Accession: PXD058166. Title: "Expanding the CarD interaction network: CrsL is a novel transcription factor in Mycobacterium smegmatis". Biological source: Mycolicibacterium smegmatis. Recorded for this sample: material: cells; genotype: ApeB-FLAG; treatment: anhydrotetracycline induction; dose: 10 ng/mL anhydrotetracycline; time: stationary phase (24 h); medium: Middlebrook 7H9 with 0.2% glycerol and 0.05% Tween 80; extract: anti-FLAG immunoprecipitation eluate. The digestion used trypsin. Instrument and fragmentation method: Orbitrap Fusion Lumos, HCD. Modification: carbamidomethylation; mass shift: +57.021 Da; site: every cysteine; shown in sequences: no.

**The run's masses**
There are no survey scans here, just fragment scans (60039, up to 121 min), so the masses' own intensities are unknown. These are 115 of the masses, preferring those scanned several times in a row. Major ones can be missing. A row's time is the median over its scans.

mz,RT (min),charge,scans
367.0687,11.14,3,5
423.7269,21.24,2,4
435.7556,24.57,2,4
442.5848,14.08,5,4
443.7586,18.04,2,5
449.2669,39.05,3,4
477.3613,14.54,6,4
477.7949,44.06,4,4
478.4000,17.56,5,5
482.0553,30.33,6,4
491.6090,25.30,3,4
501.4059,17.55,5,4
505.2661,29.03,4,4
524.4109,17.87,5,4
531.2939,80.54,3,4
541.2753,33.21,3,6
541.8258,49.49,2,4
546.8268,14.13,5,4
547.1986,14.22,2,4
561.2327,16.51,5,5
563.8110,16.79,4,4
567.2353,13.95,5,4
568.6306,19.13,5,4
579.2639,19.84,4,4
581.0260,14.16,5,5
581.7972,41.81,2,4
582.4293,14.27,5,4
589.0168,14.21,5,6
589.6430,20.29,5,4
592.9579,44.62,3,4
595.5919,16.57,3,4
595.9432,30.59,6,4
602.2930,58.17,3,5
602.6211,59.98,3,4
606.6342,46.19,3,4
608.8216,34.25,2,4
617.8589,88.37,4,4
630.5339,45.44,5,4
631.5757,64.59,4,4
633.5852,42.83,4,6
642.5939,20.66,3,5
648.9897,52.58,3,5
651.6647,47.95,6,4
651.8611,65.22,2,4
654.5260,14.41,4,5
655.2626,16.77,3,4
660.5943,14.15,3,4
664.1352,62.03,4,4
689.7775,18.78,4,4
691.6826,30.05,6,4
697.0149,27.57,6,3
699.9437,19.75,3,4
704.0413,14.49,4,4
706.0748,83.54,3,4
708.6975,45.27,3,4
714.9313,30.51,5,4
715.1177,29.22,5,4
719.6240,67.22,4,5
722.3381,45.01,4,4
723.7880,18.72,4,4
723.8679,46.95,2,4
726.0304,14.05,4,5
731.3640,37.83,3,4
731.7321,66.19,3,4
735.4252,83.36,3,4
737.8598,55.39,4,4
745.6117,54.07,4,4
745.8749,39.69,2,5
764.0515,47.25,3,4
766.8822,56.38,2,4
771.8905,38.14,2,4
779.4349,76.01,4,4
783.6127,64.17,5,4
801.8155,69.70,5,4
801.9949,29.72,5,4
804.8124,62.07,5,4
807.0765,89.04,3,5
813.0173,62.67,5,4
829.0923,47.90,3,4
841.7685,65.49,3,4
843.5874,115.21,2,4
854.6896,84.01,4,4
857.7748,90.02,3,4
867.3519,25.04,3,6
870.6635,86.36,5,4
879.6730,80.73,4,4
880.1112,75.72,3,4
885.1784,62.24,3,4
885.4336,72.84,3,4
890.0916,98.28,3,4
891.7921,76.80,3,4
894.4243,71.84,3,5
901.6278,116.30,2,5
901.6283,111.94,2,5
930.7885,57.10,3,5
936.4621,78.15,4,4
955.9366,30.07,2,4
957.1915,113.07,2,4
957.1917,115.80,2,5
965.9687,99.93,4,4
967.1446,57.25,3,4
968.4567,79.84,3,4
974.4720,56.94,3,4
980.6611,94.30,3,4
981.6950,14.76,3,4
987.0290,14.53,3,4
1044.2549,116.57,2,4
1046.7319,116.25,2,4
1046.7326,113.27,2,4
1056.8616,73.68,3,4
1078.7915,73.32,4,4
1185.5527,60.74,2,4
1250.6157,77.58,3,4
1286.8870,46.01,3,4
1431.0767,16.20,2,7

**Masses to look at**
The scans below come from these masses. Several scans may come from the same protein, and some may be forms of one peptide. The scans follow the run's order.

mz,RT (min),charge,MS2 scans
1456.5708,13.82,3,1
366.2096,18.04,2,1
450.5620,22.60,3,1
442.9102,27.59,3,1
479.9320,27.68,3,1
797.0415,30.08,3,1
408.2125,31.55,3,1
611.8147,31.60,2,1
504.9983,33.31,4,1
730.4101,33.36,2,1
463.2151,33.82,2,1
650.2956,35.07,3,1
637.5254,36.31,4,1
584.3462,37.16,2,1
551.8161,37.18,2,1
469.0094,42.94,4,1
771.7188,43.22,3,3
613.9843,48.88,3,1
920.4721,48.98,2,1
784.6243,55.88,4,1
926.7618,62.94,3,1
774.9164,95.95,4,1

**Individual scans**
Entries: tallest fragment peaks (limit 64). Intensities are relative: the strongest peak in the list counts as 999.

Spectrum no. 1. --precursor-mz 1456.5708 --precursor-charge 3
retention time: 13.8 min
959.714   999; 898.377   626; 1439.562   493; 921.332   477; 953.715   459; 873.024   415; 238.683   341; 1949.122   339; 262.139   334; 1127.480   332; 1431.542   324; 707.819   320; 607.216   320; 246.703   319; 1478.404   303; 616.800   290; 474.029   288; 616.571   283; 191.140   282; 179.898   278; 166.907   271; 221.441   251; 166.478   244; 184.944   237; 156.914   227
Assignments: none made
Sequence: no reliable match

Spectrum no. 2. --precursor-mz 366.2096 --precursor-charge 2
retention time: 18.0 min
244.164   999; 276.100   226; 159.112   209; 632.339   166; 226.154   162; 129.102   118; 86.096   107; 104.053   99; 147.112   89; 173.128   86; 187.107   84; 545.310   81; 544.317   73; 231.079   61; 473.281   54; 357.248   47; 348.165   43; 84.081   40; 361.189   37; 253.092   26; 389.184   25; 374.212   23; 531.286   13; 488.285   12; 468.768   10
Assignments: y1 147.112 | y2 244.164 | y3 357.248 | y4 488.285 | y5 545.310 | y6 632.339 | b2 187.107 | y1-H2O 129.102 | y2-H2O 226.154 | a2 159.112 | internal SGM 276.100 | internal SGMI 389.184 | immonium K-NH3 84.081 | immonium L/I 86.096 | immonium M 104.053
Sequence: VSGMIPK, firm

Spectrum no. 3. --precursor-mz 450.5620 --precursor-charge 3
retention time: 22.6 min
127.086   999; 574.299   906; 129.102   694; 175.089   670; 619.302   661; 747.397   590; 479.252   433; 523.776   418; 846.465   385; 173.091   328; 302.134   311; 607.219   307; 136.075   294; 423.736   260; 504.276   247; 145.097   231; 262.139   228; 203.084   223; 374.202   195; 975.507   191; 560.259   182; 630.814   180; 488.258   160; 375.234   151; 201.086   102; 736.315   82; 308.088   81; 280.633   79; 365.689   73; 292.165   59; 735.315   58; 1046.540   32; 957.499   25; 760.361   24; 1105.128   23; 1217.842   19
Assignments: y3 375.234 | y4 504.276 | y5 619.302 | y6 747.397 | y6++ 374.202 | y7 846.465 | y7++ 423.736 | y8 975.507 | y8++ 488.258 | y9 1046.540 | y9++ 523.776 | y10++ 574.299 | b2 203.084 | y6-NH3++ 365.689 | y8-H2O 957.499 | y8-H2O++ 479.252 | y11-H2O++ 630.814 | a2 175.089 | internal TA-CO 145.097 | internal TA 173.091 | internal AE 201.086 | internal TAE 302.134
Sequence: AMTAEVKDELSR, firm

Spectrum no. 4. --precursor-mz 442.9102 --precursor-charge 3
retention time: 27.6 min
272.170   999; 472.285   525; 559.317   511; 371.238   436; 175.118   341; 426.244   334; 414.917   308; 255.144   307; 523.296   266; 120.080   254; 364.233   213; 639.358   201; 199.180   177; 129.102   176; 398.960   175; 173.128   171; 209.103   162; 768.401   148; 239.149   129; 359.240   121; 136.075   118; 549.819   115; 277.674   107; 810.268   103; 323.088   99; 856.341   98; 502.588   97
Assignments: y1 175.118 | y2 272.170 | y3 371.238 | y4 472.285 | y5 559.317 | b3 364.233 | b6 639.358 | b7 768.401 | y2-NH3 255.144 | a2 199.180 | internal HA 209.103 | immonium F 120.080
Sequence: LLHAFGESTVPR, firm

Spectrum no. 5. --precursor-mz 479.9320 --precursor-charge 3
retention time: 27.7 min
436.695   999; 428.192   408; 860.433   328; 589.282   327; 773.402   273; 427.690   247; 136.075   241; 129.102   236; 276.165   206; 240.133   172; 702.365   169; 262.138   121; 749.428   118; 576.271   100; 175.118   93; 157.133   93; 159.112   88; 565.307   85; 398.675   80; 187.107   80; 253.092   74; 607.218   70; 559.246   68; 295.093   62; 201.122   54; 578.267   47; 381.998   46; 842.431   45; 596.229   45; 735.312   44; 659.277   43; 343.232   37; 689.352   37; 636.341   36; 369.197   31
Assignments: y1 175.118 | y2 276.165 | y5 576.271 | y6 689.352 | b6 565.307 | b8 749.428 | y5-NH3 559.246
Sequence: TAHVGVLALQGDTR, good

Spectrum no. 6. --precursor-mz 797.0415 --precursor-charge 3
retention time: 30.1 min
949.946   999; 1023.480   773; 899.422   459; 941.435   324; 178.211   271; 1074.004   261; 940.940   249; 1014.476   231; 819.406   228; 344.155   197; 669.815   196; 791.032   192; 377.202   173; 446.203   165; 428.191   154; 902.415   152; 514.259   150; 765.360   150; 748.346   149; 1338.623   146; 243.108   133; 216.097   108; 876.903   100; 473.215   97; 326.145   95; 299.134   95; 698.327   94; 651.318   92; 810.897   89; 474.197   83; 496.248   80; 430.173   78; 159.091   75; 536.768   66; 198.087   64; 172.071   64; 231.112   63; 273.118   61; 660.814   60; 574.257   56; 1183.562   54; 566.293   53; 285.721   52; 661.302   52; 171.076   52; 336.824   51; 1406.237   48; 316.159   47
Assignments: y3 377.202 | y4 514.259 | y5 651.318 | y6 765.360 | y7 902.415 | y9++ 536.768 | y11 1338.623 | y11++ 669.815 | y14++ 819.406 | y15++ 899.422 | y16++ 949.946 | y17++ 1023.480 | y18++ 1074.004 | b3 243.108 | b4 344.155 | y4-H2O 496.248 | y10-H2O 1183.562 | y11-H2O++ 660.814 | y11-NH3++ 661.302 | y14-NH3++ 810.897 | y16-H2O++ 940.940 | y16-NH3++ 941.435 | y17-H2O++ 1014.476 | b4-H2O 326.145 | b5-H2O 473.215 | b5-NH3 474.197 | b6-H2O 574.257 | a4 316.159 | precursor-H2O+++ 791.032 | internal GN 172.071 | internal NT-H2O 198.087 | internal NT 216.097 | internal GNT 273.118
Sequence: AGNTFTCSVLHEGLHNHHTEK, firm

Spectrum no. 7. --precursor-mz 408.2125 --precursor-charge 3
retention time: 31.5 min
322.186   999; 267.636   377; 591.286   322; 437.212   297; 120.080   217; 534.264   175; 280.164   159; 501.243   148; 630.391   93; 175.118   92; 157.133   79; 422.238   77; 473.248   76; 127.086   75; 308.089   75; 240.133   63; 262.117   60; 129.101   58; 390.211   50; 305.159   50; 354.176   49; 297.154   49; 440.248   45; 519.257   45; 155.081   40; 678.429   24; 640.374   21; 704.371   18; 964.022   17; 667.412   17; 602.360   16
Assignments: y1 175.118 | y2 322.186 | y3 437.212 | y4 534.264 | y4++ 267.636 | y5 591.286 | y6 704.371 | b5 519.257 | y2-NH3 305.159 | b2-H2O 240.133 | b3-H2O 297.154 | b4-H2O 354.176 | b5-H2O 501.243 | internal GP-CO 127.086 | internal GP 155.081 | internal GGF 262.117 | internal KGGF 390.211 | immonium F 120.080
Sequence: EKGGFLGPDFR, firm

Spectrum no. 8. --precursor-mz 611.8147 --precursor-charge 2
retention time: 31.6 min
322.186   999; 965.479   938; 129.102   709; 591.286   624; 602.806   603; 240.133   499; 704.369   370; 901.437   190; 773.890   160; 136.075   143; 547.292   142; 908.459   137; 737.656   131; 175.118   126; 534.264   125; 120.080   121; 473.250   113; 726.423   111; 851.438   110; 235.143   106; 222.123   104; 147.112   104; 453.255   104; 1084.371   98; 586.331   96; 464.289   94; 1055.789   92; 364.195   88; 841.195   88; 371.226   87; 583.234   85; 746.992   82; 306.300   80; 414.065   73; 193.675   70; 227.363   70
The same neutral mass as scan 7, at another charge and at about the same time. Shared peaks include that scan's y1, y2, y4, y5 and y6.
Assignments: y1 175.118 | y2 322.186 | y4 534.264 | y5 591.286 | y6 704.369 | y7 851.438 | y8 908.459 | y9 965.479 | y10++ 547.292 | b9 901.437 | b2-H2O 240.133 | precursor-H2O++ 602.806 | immonium F 120.080
Sequence: EKGGFLGPDFR, firm

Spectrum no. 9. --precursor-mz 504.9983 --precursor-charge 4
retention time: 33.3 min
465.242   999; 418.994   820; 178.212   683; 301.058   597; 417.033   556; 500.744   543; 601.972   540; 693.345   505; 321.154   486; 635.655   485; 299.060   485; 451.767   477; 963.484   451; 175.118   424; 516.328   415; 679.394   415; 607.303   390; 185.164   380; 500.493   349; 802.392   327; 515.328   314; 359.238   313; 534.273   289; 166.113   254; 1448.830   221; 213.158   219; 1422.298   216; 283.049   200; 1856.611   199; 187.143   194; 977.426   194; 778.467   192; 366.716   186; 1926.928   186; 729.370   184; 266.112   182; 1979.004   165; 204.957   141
Assignments: y1 175.118 | y2++ 166.113 | y8++ 465.242 | y10++ 607.303 | y12++ 693.345 | y14++ 802.392 | b3-NH3 266.112 | precursor-H2O++++ 500.493 | precursor-NH3++++ 500.744
Sequence: QGPMFATAFHPEVTGDRR, good

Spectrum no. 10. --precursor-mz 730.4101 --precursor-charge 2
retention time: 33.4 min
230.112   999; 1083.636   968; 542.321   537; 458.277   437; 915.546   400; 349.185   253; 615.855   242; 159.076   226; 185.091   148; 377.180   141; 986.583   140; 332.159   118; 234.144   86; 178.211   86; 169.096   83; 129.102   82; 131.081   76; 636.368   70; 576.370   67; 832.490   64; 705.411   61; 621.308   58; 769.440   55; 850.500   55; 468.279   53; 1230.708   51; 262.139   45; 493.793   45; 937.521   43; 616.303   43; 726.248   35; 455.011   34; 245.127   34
Assignments: y2 234.144 | y5 576.370 | y6 705.411 | y8 915.546 | y8++ 458.277 | y9 986.583 | y9++ 493.793 | y10 1083.636 | y10++ 542.321 | y11 1230.708 | y11++ 615.855 | b2 159.076 | b3 230.112 | b4 377.180 | y1-H2O 129.102 | a2 131.081 | a4 349.185 | internal PA 169.096 | internal FP 245.127 | internal PIEK 468.279 | internal PAPIEK 636.368
Sequence: SAAFPAPIEKTISK, firm

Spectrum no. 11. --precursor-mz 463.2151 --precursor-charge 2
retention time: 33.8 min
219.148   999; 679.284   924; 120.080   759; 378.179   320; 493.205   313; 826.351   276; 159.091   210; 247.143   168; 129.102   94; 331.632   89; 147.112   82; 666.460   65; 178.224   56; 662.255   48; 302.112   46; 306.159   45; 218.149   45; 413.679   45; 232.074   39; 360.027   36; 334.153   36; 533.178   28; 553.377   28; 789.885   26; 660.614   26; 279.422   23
Assignments: y1 147.112 | y2 218.149 | y3 378.179 | y4 493.205 | y5 679.284 | y6 826.351 | y6++ 413.679 | b2 247.143 | y1-H2O 129.102 | y5-NH3 662.255 | y5-NH3++ 331.632 | a2 219.148 | internal CA 232.074 | internal WD 302.112 | internal FW-CO 306.159 | internal FW 334.153 | internal WDCA 533.178 | immonium F 120.080 | immonium W 159.091
Sequence: VFWDCAK, firm

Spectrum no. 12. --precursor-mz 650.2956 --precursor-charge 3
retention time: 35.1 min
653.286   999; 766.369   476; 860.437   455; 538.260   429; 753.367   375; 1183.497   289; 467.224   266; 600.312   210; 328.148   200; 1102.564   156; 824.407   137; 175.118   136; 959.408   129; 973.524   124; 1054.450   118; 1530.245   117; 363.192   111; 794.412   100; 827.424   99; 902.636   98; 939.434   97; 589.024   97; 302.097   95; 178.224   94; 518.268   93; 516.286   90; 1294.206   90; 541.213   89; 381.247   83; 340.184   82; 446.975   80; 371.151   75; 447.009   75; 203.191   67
Assignments: y1 175.118 | y3 467.224 | y4 538.260 | y5 653.286 | y6 766.369 | b5 541.213 | b7 753.367 | b8 824.407 | b9 939.434 | b10 1054.450 | b11 1183.497 | internal ADD 302.097
Sequence: SGVCHIVADDELDAYER, firm

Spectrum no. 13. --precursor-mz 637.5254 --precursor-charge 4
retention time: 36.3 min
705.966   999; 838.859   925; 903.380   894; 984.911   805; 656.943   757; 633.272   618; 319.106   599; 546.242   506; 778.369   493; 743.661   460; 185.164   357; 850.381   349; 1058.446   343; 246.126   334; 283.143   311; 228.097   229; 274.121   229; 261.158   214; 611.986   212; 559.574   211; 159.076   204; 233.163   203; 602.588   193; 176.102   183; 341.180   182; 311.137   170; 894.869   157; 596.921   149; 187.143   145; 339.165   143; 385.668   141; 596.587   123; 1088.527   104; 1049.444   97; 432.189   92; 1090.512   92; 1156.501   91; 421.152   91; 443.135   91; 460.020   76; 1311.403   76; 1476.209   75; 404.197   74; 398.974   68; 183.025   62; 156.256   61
Assignments: y4 546.242 | y5 633.272 | y6++ 385.668 | y10 1156.501 | y14+++ 559.574 | y15++ 903.380 | y15+++ 602.588 | y16++ 984.911 | y16+++ 656.943 | y17++ 1058.446 | y17+++ 705.966 | y18+++ 743.661 | b2 159.076 | b3 319.106 | b4 432.189 | y15-NH3++ 894.869 | y17-H2O++ 1049.444 | a4 404.197 | internal LF-CO 233.163 | internal CL-CO 246.126 | internal LF 261.158 | internal CL 274.121 | internal FY-CO 283.143 | internal FY 311.137
Sequence: TGCLFYEFGCRGPMTHSPCNR, firm

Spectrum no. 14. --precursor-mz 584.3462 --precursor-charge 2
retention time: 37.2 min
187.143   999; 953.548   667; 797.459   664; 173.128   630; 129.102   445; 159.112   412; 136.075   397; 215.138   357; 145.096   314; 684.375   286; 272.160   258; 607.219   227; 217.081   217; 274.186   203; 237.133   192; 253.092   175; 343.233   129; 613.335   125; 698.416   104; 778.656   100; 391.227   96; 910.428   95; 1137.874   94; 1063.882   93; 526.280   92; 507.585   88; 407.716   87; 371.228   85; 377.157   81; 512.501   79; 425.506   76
Assignments: y5 613.335 | y6 684.375 | y7 797.459 | y9 953.548 | b2 215.138 | b3 272.160 | b4 371.228 | a2 187.143 | a4 343.233
Sequence: TIGVIANNPLR, firm

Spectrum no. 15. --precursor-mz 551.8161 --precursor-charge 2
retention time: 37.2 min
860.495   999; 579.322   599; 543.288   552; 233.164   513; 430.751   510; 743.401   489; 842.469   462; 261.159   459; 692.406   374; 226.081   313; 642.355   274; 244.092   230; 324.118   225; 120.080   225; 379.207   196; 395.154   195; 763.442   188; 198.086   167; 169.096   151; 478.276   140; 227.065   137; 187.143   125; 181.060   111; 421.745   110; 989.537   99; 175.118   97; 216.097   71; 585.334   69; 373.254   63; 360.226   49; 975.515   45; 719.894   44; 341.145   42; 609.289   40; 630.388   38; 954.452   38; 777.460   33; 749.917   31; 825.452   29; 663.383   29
Assignments: y1 175.118 | y3 373.254 | y5 585.334 | y6 642.355 | y7 743.401 | y8 842.469 | y9 989.537 | b2 261.159 | b3 360.226 | a2 233.164 | immonium F 120.080
Sequence: IFVTGPDVVR, firm
Probable second peptide in the scan: QDPALTVGFR, 2+, precursor 552.30. Ions: b2 244.092 | b3 341.145 | y3 379.207 | y4 478.276 | y5 579.322 | y6 692.406 | y7 763.442 | y8 860.495 | y9 975.515

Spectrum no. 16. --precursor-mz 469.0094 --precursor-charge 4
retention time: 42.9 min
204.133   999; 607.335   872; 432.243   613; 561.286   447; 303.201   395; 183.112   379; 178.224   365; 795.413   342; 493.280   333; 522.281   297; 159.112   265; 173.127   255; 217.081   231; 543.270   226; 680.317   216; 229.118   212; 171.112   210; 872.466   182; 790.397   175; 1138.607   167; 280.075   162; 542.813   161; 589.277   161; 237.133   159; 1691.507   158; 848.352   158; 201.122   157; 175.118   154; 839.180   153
Assignments: y2 204.133 | y3 303.201 | y4 432.243 | y5 561.286 | y10 1138.607 | y14++ 795.413 | b2 171.112 | b8 872.466 | b9++ 493.280 | b10++ 542.813 | b11++ 607.335 | y5-H2O 543.270 | internal TV-CO 173.127 | internal TV-H2O 183.112 | internal TV 201.122 | internal VE 229.118 | internal VH 237.133
Sequence: GLINTVHHLVEVEEVGK, firm

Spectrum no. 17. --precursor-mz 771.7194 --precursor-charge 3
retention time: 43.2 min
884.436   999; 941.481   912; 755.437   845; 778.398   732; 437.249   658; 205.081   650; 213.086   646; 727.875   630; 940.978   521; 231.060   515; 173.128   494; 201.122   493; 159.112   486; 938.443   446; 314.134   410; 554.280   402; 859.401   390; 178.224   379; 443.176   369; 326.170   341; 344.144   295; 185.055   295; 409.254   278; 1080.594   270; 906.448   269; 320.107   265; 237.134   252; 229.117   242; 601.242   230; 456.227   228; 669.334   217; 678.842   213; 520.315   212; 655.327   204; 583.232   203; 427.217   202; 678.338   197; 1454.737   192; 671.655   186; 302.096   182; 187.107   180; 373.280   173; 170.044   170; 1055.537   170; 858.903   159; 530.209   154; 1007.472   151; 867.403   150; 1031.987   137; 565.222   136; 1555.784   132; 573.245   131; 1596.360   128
Assignments: y2 205.081 | y3 320.107 | y8 859.401 | b7 755.437 | b13++ 678.338 | b14 1454.737 | b14++ 727.875 | b15 1555.784 | b15++ 778.398 | b17++ 884.436 | b18++ 940.978 | y3-H2O 302.096 | b13-H2O++ 669.334 | internal PDT 314.134 | internal IPD 326.170 | internal LDD 344.144 | internal IPDT 427.217 | internal PDTE 443.176 | internal PDTES 530.209 | internal PDLLD 554.280 | internal PDTESA 601.242 | b13++ M+1 678.842 | b18++ M+1 941.481
Sequence: KAKQEGIPDTESAVTPDLLDDA, good

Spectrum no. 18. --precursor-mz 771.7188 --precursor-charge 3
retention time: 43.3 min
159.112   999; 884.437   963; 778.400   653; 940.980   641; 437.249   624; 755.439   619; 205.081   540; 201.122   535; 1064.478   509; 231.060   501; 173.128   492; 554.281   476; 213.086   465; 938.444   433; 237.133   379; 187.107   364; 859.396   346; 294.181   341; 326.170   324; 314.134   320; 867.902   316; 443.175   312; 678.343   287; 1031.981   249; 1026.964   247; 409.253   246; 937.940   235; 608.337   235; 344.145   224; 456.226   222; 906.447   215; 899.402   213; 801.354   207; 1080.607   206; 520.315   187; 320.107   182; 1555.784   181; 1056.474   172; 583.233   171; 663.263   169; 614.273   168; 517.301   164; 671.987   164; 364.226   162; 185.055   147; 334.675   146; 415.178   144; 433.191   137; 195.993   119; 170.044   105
The same precursor as scan 17 and at about the same time. Shared peaks include scan 17's b13++, b15, b15++, b17++, b18++, y2, y3 and y8.
Assignments: y2 205.081 | y3 320.107 | y4 433.191 | y8 859.396 | b7 755.439 | b13++ 678.343 | b15 1555.784 | b15++ 778.400 | b17++ 884.437 | b18++ 940.980 | y4-H2O 415.178 | internal PDT 314.134 | internal IPD 326.170 | internal LDD 344.145 | internal PDTE 443.175 | internal PDLLD 554.281
Sequence: KAKQEGIPDTESAVTPDLLDDA, good

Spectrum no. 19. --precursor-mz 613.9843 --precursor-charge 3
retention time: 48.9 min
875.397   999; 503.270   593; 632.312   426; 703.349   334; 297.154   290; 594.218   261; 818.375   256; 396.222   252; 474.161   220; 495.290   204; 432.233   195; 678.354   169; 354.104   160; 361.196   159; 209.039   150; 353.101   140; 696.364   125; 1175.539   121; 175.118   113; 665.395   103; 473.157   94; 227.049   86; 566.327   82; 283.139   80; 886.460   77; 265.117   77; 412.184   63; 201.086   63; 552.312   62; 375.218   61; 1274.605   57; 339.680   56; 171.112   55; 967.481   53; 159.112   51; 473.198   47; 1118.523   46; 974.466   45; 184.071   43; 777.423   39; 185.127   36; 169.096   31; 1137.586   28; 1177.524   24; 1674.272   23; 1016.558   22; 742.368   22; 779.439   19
Assignments: y1 175.118 | y2 361.196 | y3 432.233 | y4 503.270 | y5 632.312 | y6 703.349 | y7 818.375 | y8 875.397 | y9 974.466 | y11 1118.523 | y12 1175.539 | y13 1274.605 | b2 171.112 | b6 566.327 | b7 665.395 | b9 779.439 | b13 1137.586 | y15-H2O++ 742.368 | internal PA 169.096 | internal AE 201.086 | internal PAQ 297.154 | internal PAQV 396.222 | internal PAQVV 495.290 | internal PAQVVG 552.312
Sequence: GLPAQVVGGSVGDAEAAWR, firm

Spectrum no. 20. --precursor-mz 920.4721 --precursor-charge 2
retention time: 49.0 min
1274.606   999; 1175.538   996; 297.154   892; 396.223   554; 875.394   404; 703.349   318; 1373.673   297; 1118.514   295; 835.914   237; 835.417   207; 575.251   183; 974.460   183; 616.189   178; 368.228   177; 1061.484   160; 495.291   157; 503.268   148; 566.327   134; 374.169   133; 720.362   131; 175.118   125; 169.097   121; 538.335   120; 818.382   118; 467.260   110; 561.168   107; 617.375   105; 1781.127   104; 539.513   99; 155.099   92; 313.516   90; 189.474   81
The same neutral mass as scan 19, in a different charge state and at about the same time. Recurring here: that scan's y4, y6, y7, y8, y9, y11, y12 and y13.
Assignments: y1 175.118 | y4 503.268 | y6 703.349 | y7 818.382 | y8 875.394 | y9 974.460 | y10 1061.484 | y11 1118.514 | y12 1175.538 | y13 1274.606 | y14 1373.673 | y17++ 835.417 | b5 467.260 | b6 566.327 | a6 538.335 | internal PA 169.097 | internal PAQ 297.154 | internal PAQV 396.223 | internal PAQVV 495.291 | y17++ M+1 835.914
Sequence: GLPAQVVGGSVGDAEAAWR, firm

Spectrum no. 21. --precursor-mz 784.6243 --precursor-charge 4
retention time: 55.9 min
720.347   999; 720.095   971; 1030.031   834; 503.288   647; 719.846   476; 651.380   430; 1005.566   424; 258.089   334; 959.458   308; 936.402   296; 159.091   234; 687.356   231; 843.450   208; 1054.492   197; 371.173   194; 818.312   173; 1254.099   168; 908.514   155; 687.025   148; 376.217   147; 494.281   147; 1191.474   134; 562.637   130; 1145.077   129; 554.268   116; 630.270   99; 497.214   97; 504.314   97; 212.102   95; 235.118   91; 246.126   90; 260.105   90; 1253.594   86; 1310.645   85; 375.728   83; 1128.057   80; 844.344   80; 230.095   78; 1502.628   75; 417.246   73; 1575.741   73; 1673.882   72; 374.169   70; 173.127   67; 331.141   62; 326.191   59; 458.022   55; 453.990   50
Assignments: y3 376.217 | y4 504.314 | y5 651.380 | y5++ 326.191 | y6++ 375.728 | y8 908.514 | y9 1005.566 | y9++ 503.288 | y15++ 843.450 | y15+++ 562.637 | y18++ 1030.031 | y18+++ 687.025 | y20++ 1145.077 | y22++ 1253.594 | y25+++ 959.458 | y25++++ 719.846 | b3 260.105 | b6 630.270 | y7-H2O++ 417.246 | y9-H2O++ 494.281 | internal PC-CO 230.095 | internal PH 235.118 | internal PC 258.089 | internal CLG 331.141 | internal PCL 371.173 | internal PEF 374.169 | internal PHFD 497.214 | y18+++ M+1 687.356 | y25++++ M+1 720.095 | y25++++ M+2 720.347 | y22++ M+1 1254.099
Sequence: AGMPCLGCTEPEFPHFDLAPGTVFKTQK, good

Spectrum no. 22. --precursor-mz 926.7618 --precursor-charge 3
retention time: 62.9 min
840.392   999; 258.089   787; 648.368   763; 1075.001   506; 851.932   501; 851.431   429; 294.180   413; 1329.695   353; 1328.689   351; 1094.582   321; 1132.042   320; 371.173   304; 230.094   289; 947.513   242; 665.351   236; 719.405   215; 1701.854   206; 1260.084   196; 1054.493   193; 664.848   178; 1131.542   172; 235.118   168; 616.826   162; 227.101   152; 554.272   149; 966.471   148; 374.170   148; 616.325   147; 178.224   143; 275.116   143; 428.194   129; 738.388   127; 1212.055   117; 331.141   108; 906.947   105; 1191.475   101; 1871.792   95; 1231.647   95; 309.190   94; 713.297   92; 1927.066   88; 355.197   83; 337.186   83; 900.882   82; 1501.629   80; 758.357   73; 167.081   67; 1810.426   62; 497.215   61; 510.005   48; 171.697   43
Compared with scan 21, the neutral mass is about 357.20 Da lighter. Shifted by that mass, divided by the ion's charge: scan 21's y5 to 294.180 (y2 here), y9 to 648.368 (y6 here), y15++ to 664.848 (y12++ here), y18++ to 851.431 (y15++ here), y20++ to 966.471 (y17++ here).
Assignments: y2 294.180 | y6 648.368 | y7 719.405 | y9 947.513 | y10 1094.582 | y11 1231.647 | y11++ 616.325 | y12 1328.689 | y12++ 664.848 | y13++ 738.388 | y15 1701.854 | y15++ 851.431 | y17++ 966.471 | y19++ 1075.001 | y20++ 1131.542 | y22++ 1260.084 | y22+++ 840.392 | y16-H2O++ 906.947 | internal EP 227.101 | internal PC-CO 230.094 | internal PH 235.118 | internal PC 258.089 | internal CLG 331.141 | internal PGTV 355.197 | internal PCL 371.173 | internal PEF 374.170 | internal PCLG 428.194 | internal PHFD 497.215 | y11++ M+1 616.826 | y12++ M+1 665.351 | y15++ M+1 851.932 | y20++ M+1 1132.042 | y12 M+1 1329.695
Sequence: AGMPCLGCTEPEFPHFDLAPGTVFK, firm

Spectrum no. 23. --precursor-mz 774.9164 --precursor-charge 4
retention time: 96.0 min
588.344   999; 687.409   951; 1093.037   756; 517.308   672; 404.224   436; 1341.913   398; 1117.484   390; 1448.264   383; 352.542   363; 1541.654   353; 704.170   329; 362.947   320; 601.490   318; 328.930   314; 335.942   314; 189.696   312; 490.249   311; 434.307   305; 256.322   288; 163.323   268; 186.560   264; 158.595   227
Assignments: y4 404.224 | y5 517.308 | y6 588.344 | y7 687.409
Sequence: MGLPVINVPGCPAHPDWITQILVALATGR, tentative

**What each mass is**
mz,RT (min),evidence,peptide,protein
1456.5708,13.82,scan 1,unassigned,-
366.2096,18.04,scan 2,VSGMIPK,NADH ubiquinone oxidoreductase 20 kDa subunit (I7G634)
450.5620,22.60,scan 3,AMTAEVKDELSR,whiA
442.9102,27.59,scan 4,LLHAFGESTVPR,Propionyl-CoA carboxylase beta chain (A0R0B6)
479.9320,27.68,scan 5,TAHVGVLALQGDTR,pdxT
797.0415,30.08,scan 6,AGNTFTCSVLHEGLHNHHTEK,-
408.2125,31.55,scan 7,EKGGFLGPDFR,NADH ubiquinone oxidoreductase 20 kDa subunit (I7G634)
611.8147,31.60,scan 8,EKGGFLGPDFR,NADH ubiquinone oxidoreductase 20 kDa subunit (I7G634)
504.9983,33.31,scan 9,QGPMFATAFHPEVTGDRR,pdxT
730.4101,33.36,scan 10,SAAFPAPIEKTISK,-
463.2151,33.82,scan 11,VFWDCAK,NADH ubiquinone oxidoreductase 20 kDa subunit (I7G634)
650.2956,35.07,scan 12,SGVCHIVADDELDAYER,Propionyl-CoA carboxylase beta chain (A0R0B6)
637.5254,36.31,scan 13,TGCLFYEFGCRGPMTHSPCNR,NADH ubiquinone oxidoreductase 20 kDa subunit (I7G634)
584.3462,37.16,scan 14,TIGVIANNPLR,Propionyl-CoA carboxylase beta chain (A0R0B6)
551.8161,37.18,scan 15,IFVTGPDVVR,Propionyl-CoA carboxylase beta chain (A0R0B6)
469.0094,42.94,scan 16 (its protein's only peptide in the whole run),GLINTVHHLVEVEEVGK,rpmD (rests on one peptide)
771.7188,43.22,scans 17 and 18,KAKQEGIPDTESAVTPDLLDDA,whiA
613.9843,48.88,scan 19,GLPAQVVGGSVGDAEAAWR,whiA
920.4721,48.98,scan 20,GLPAQVVGGSVGDAEAAWR,whiA
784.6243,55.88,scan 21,AGMPCLGCTEPEFPHFDLAPGTVFKTQK,NADH ubiquinone oxidoreductase 20 kDa subunit (I7G634)
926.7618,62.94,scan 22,AGMPCLGCTEPEFPHFDLAPGTVFK,NADH ubiquinone oxidoreductase 20 kDa subunit (I7G634)
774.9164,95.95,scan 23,MGLPVINVPGCPAHPDWITQILVALATGR (uncertain),"NADH ubiquinone oxidoreductase 20 kDa subunit (I7G634), if the peptide is right"

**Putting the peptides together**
- Scans 2, 7, 8, 11, 13, 21 and 22: 6 peptides of NADH ubiquinone oxidoreductase 20 kDa subunit (MSMEI_2206, I7G634). These scans cover residues 55-61, 138-148, 224-244 and 256-290 of its 323 residues. Scan 23 may belong here too.
- Scans 3, 17, 18, 19 and 20: 3 peptides of Probable cell division protein WhiA (whiA, A0QWV9). These scans cover residues 2-13, 113-131 and 306-327 of its 327 residues.
- Scans 4, 12, 14 and 15: 4 peptides of Propionyl-CoA carboxylase beta chain (MSMEG_4329, A0R0B6). These scans cover residues 157-166, 188-204, 280-290 and 344-355 of its 474 residues.
- Scans 5 and 9: 2 peptides of Pyridoxal 5'-phosphate synthase subunit PdxT (pdxT, A0QWH0). These scans cover residues 2-15 and 167-184 of its 193 residues.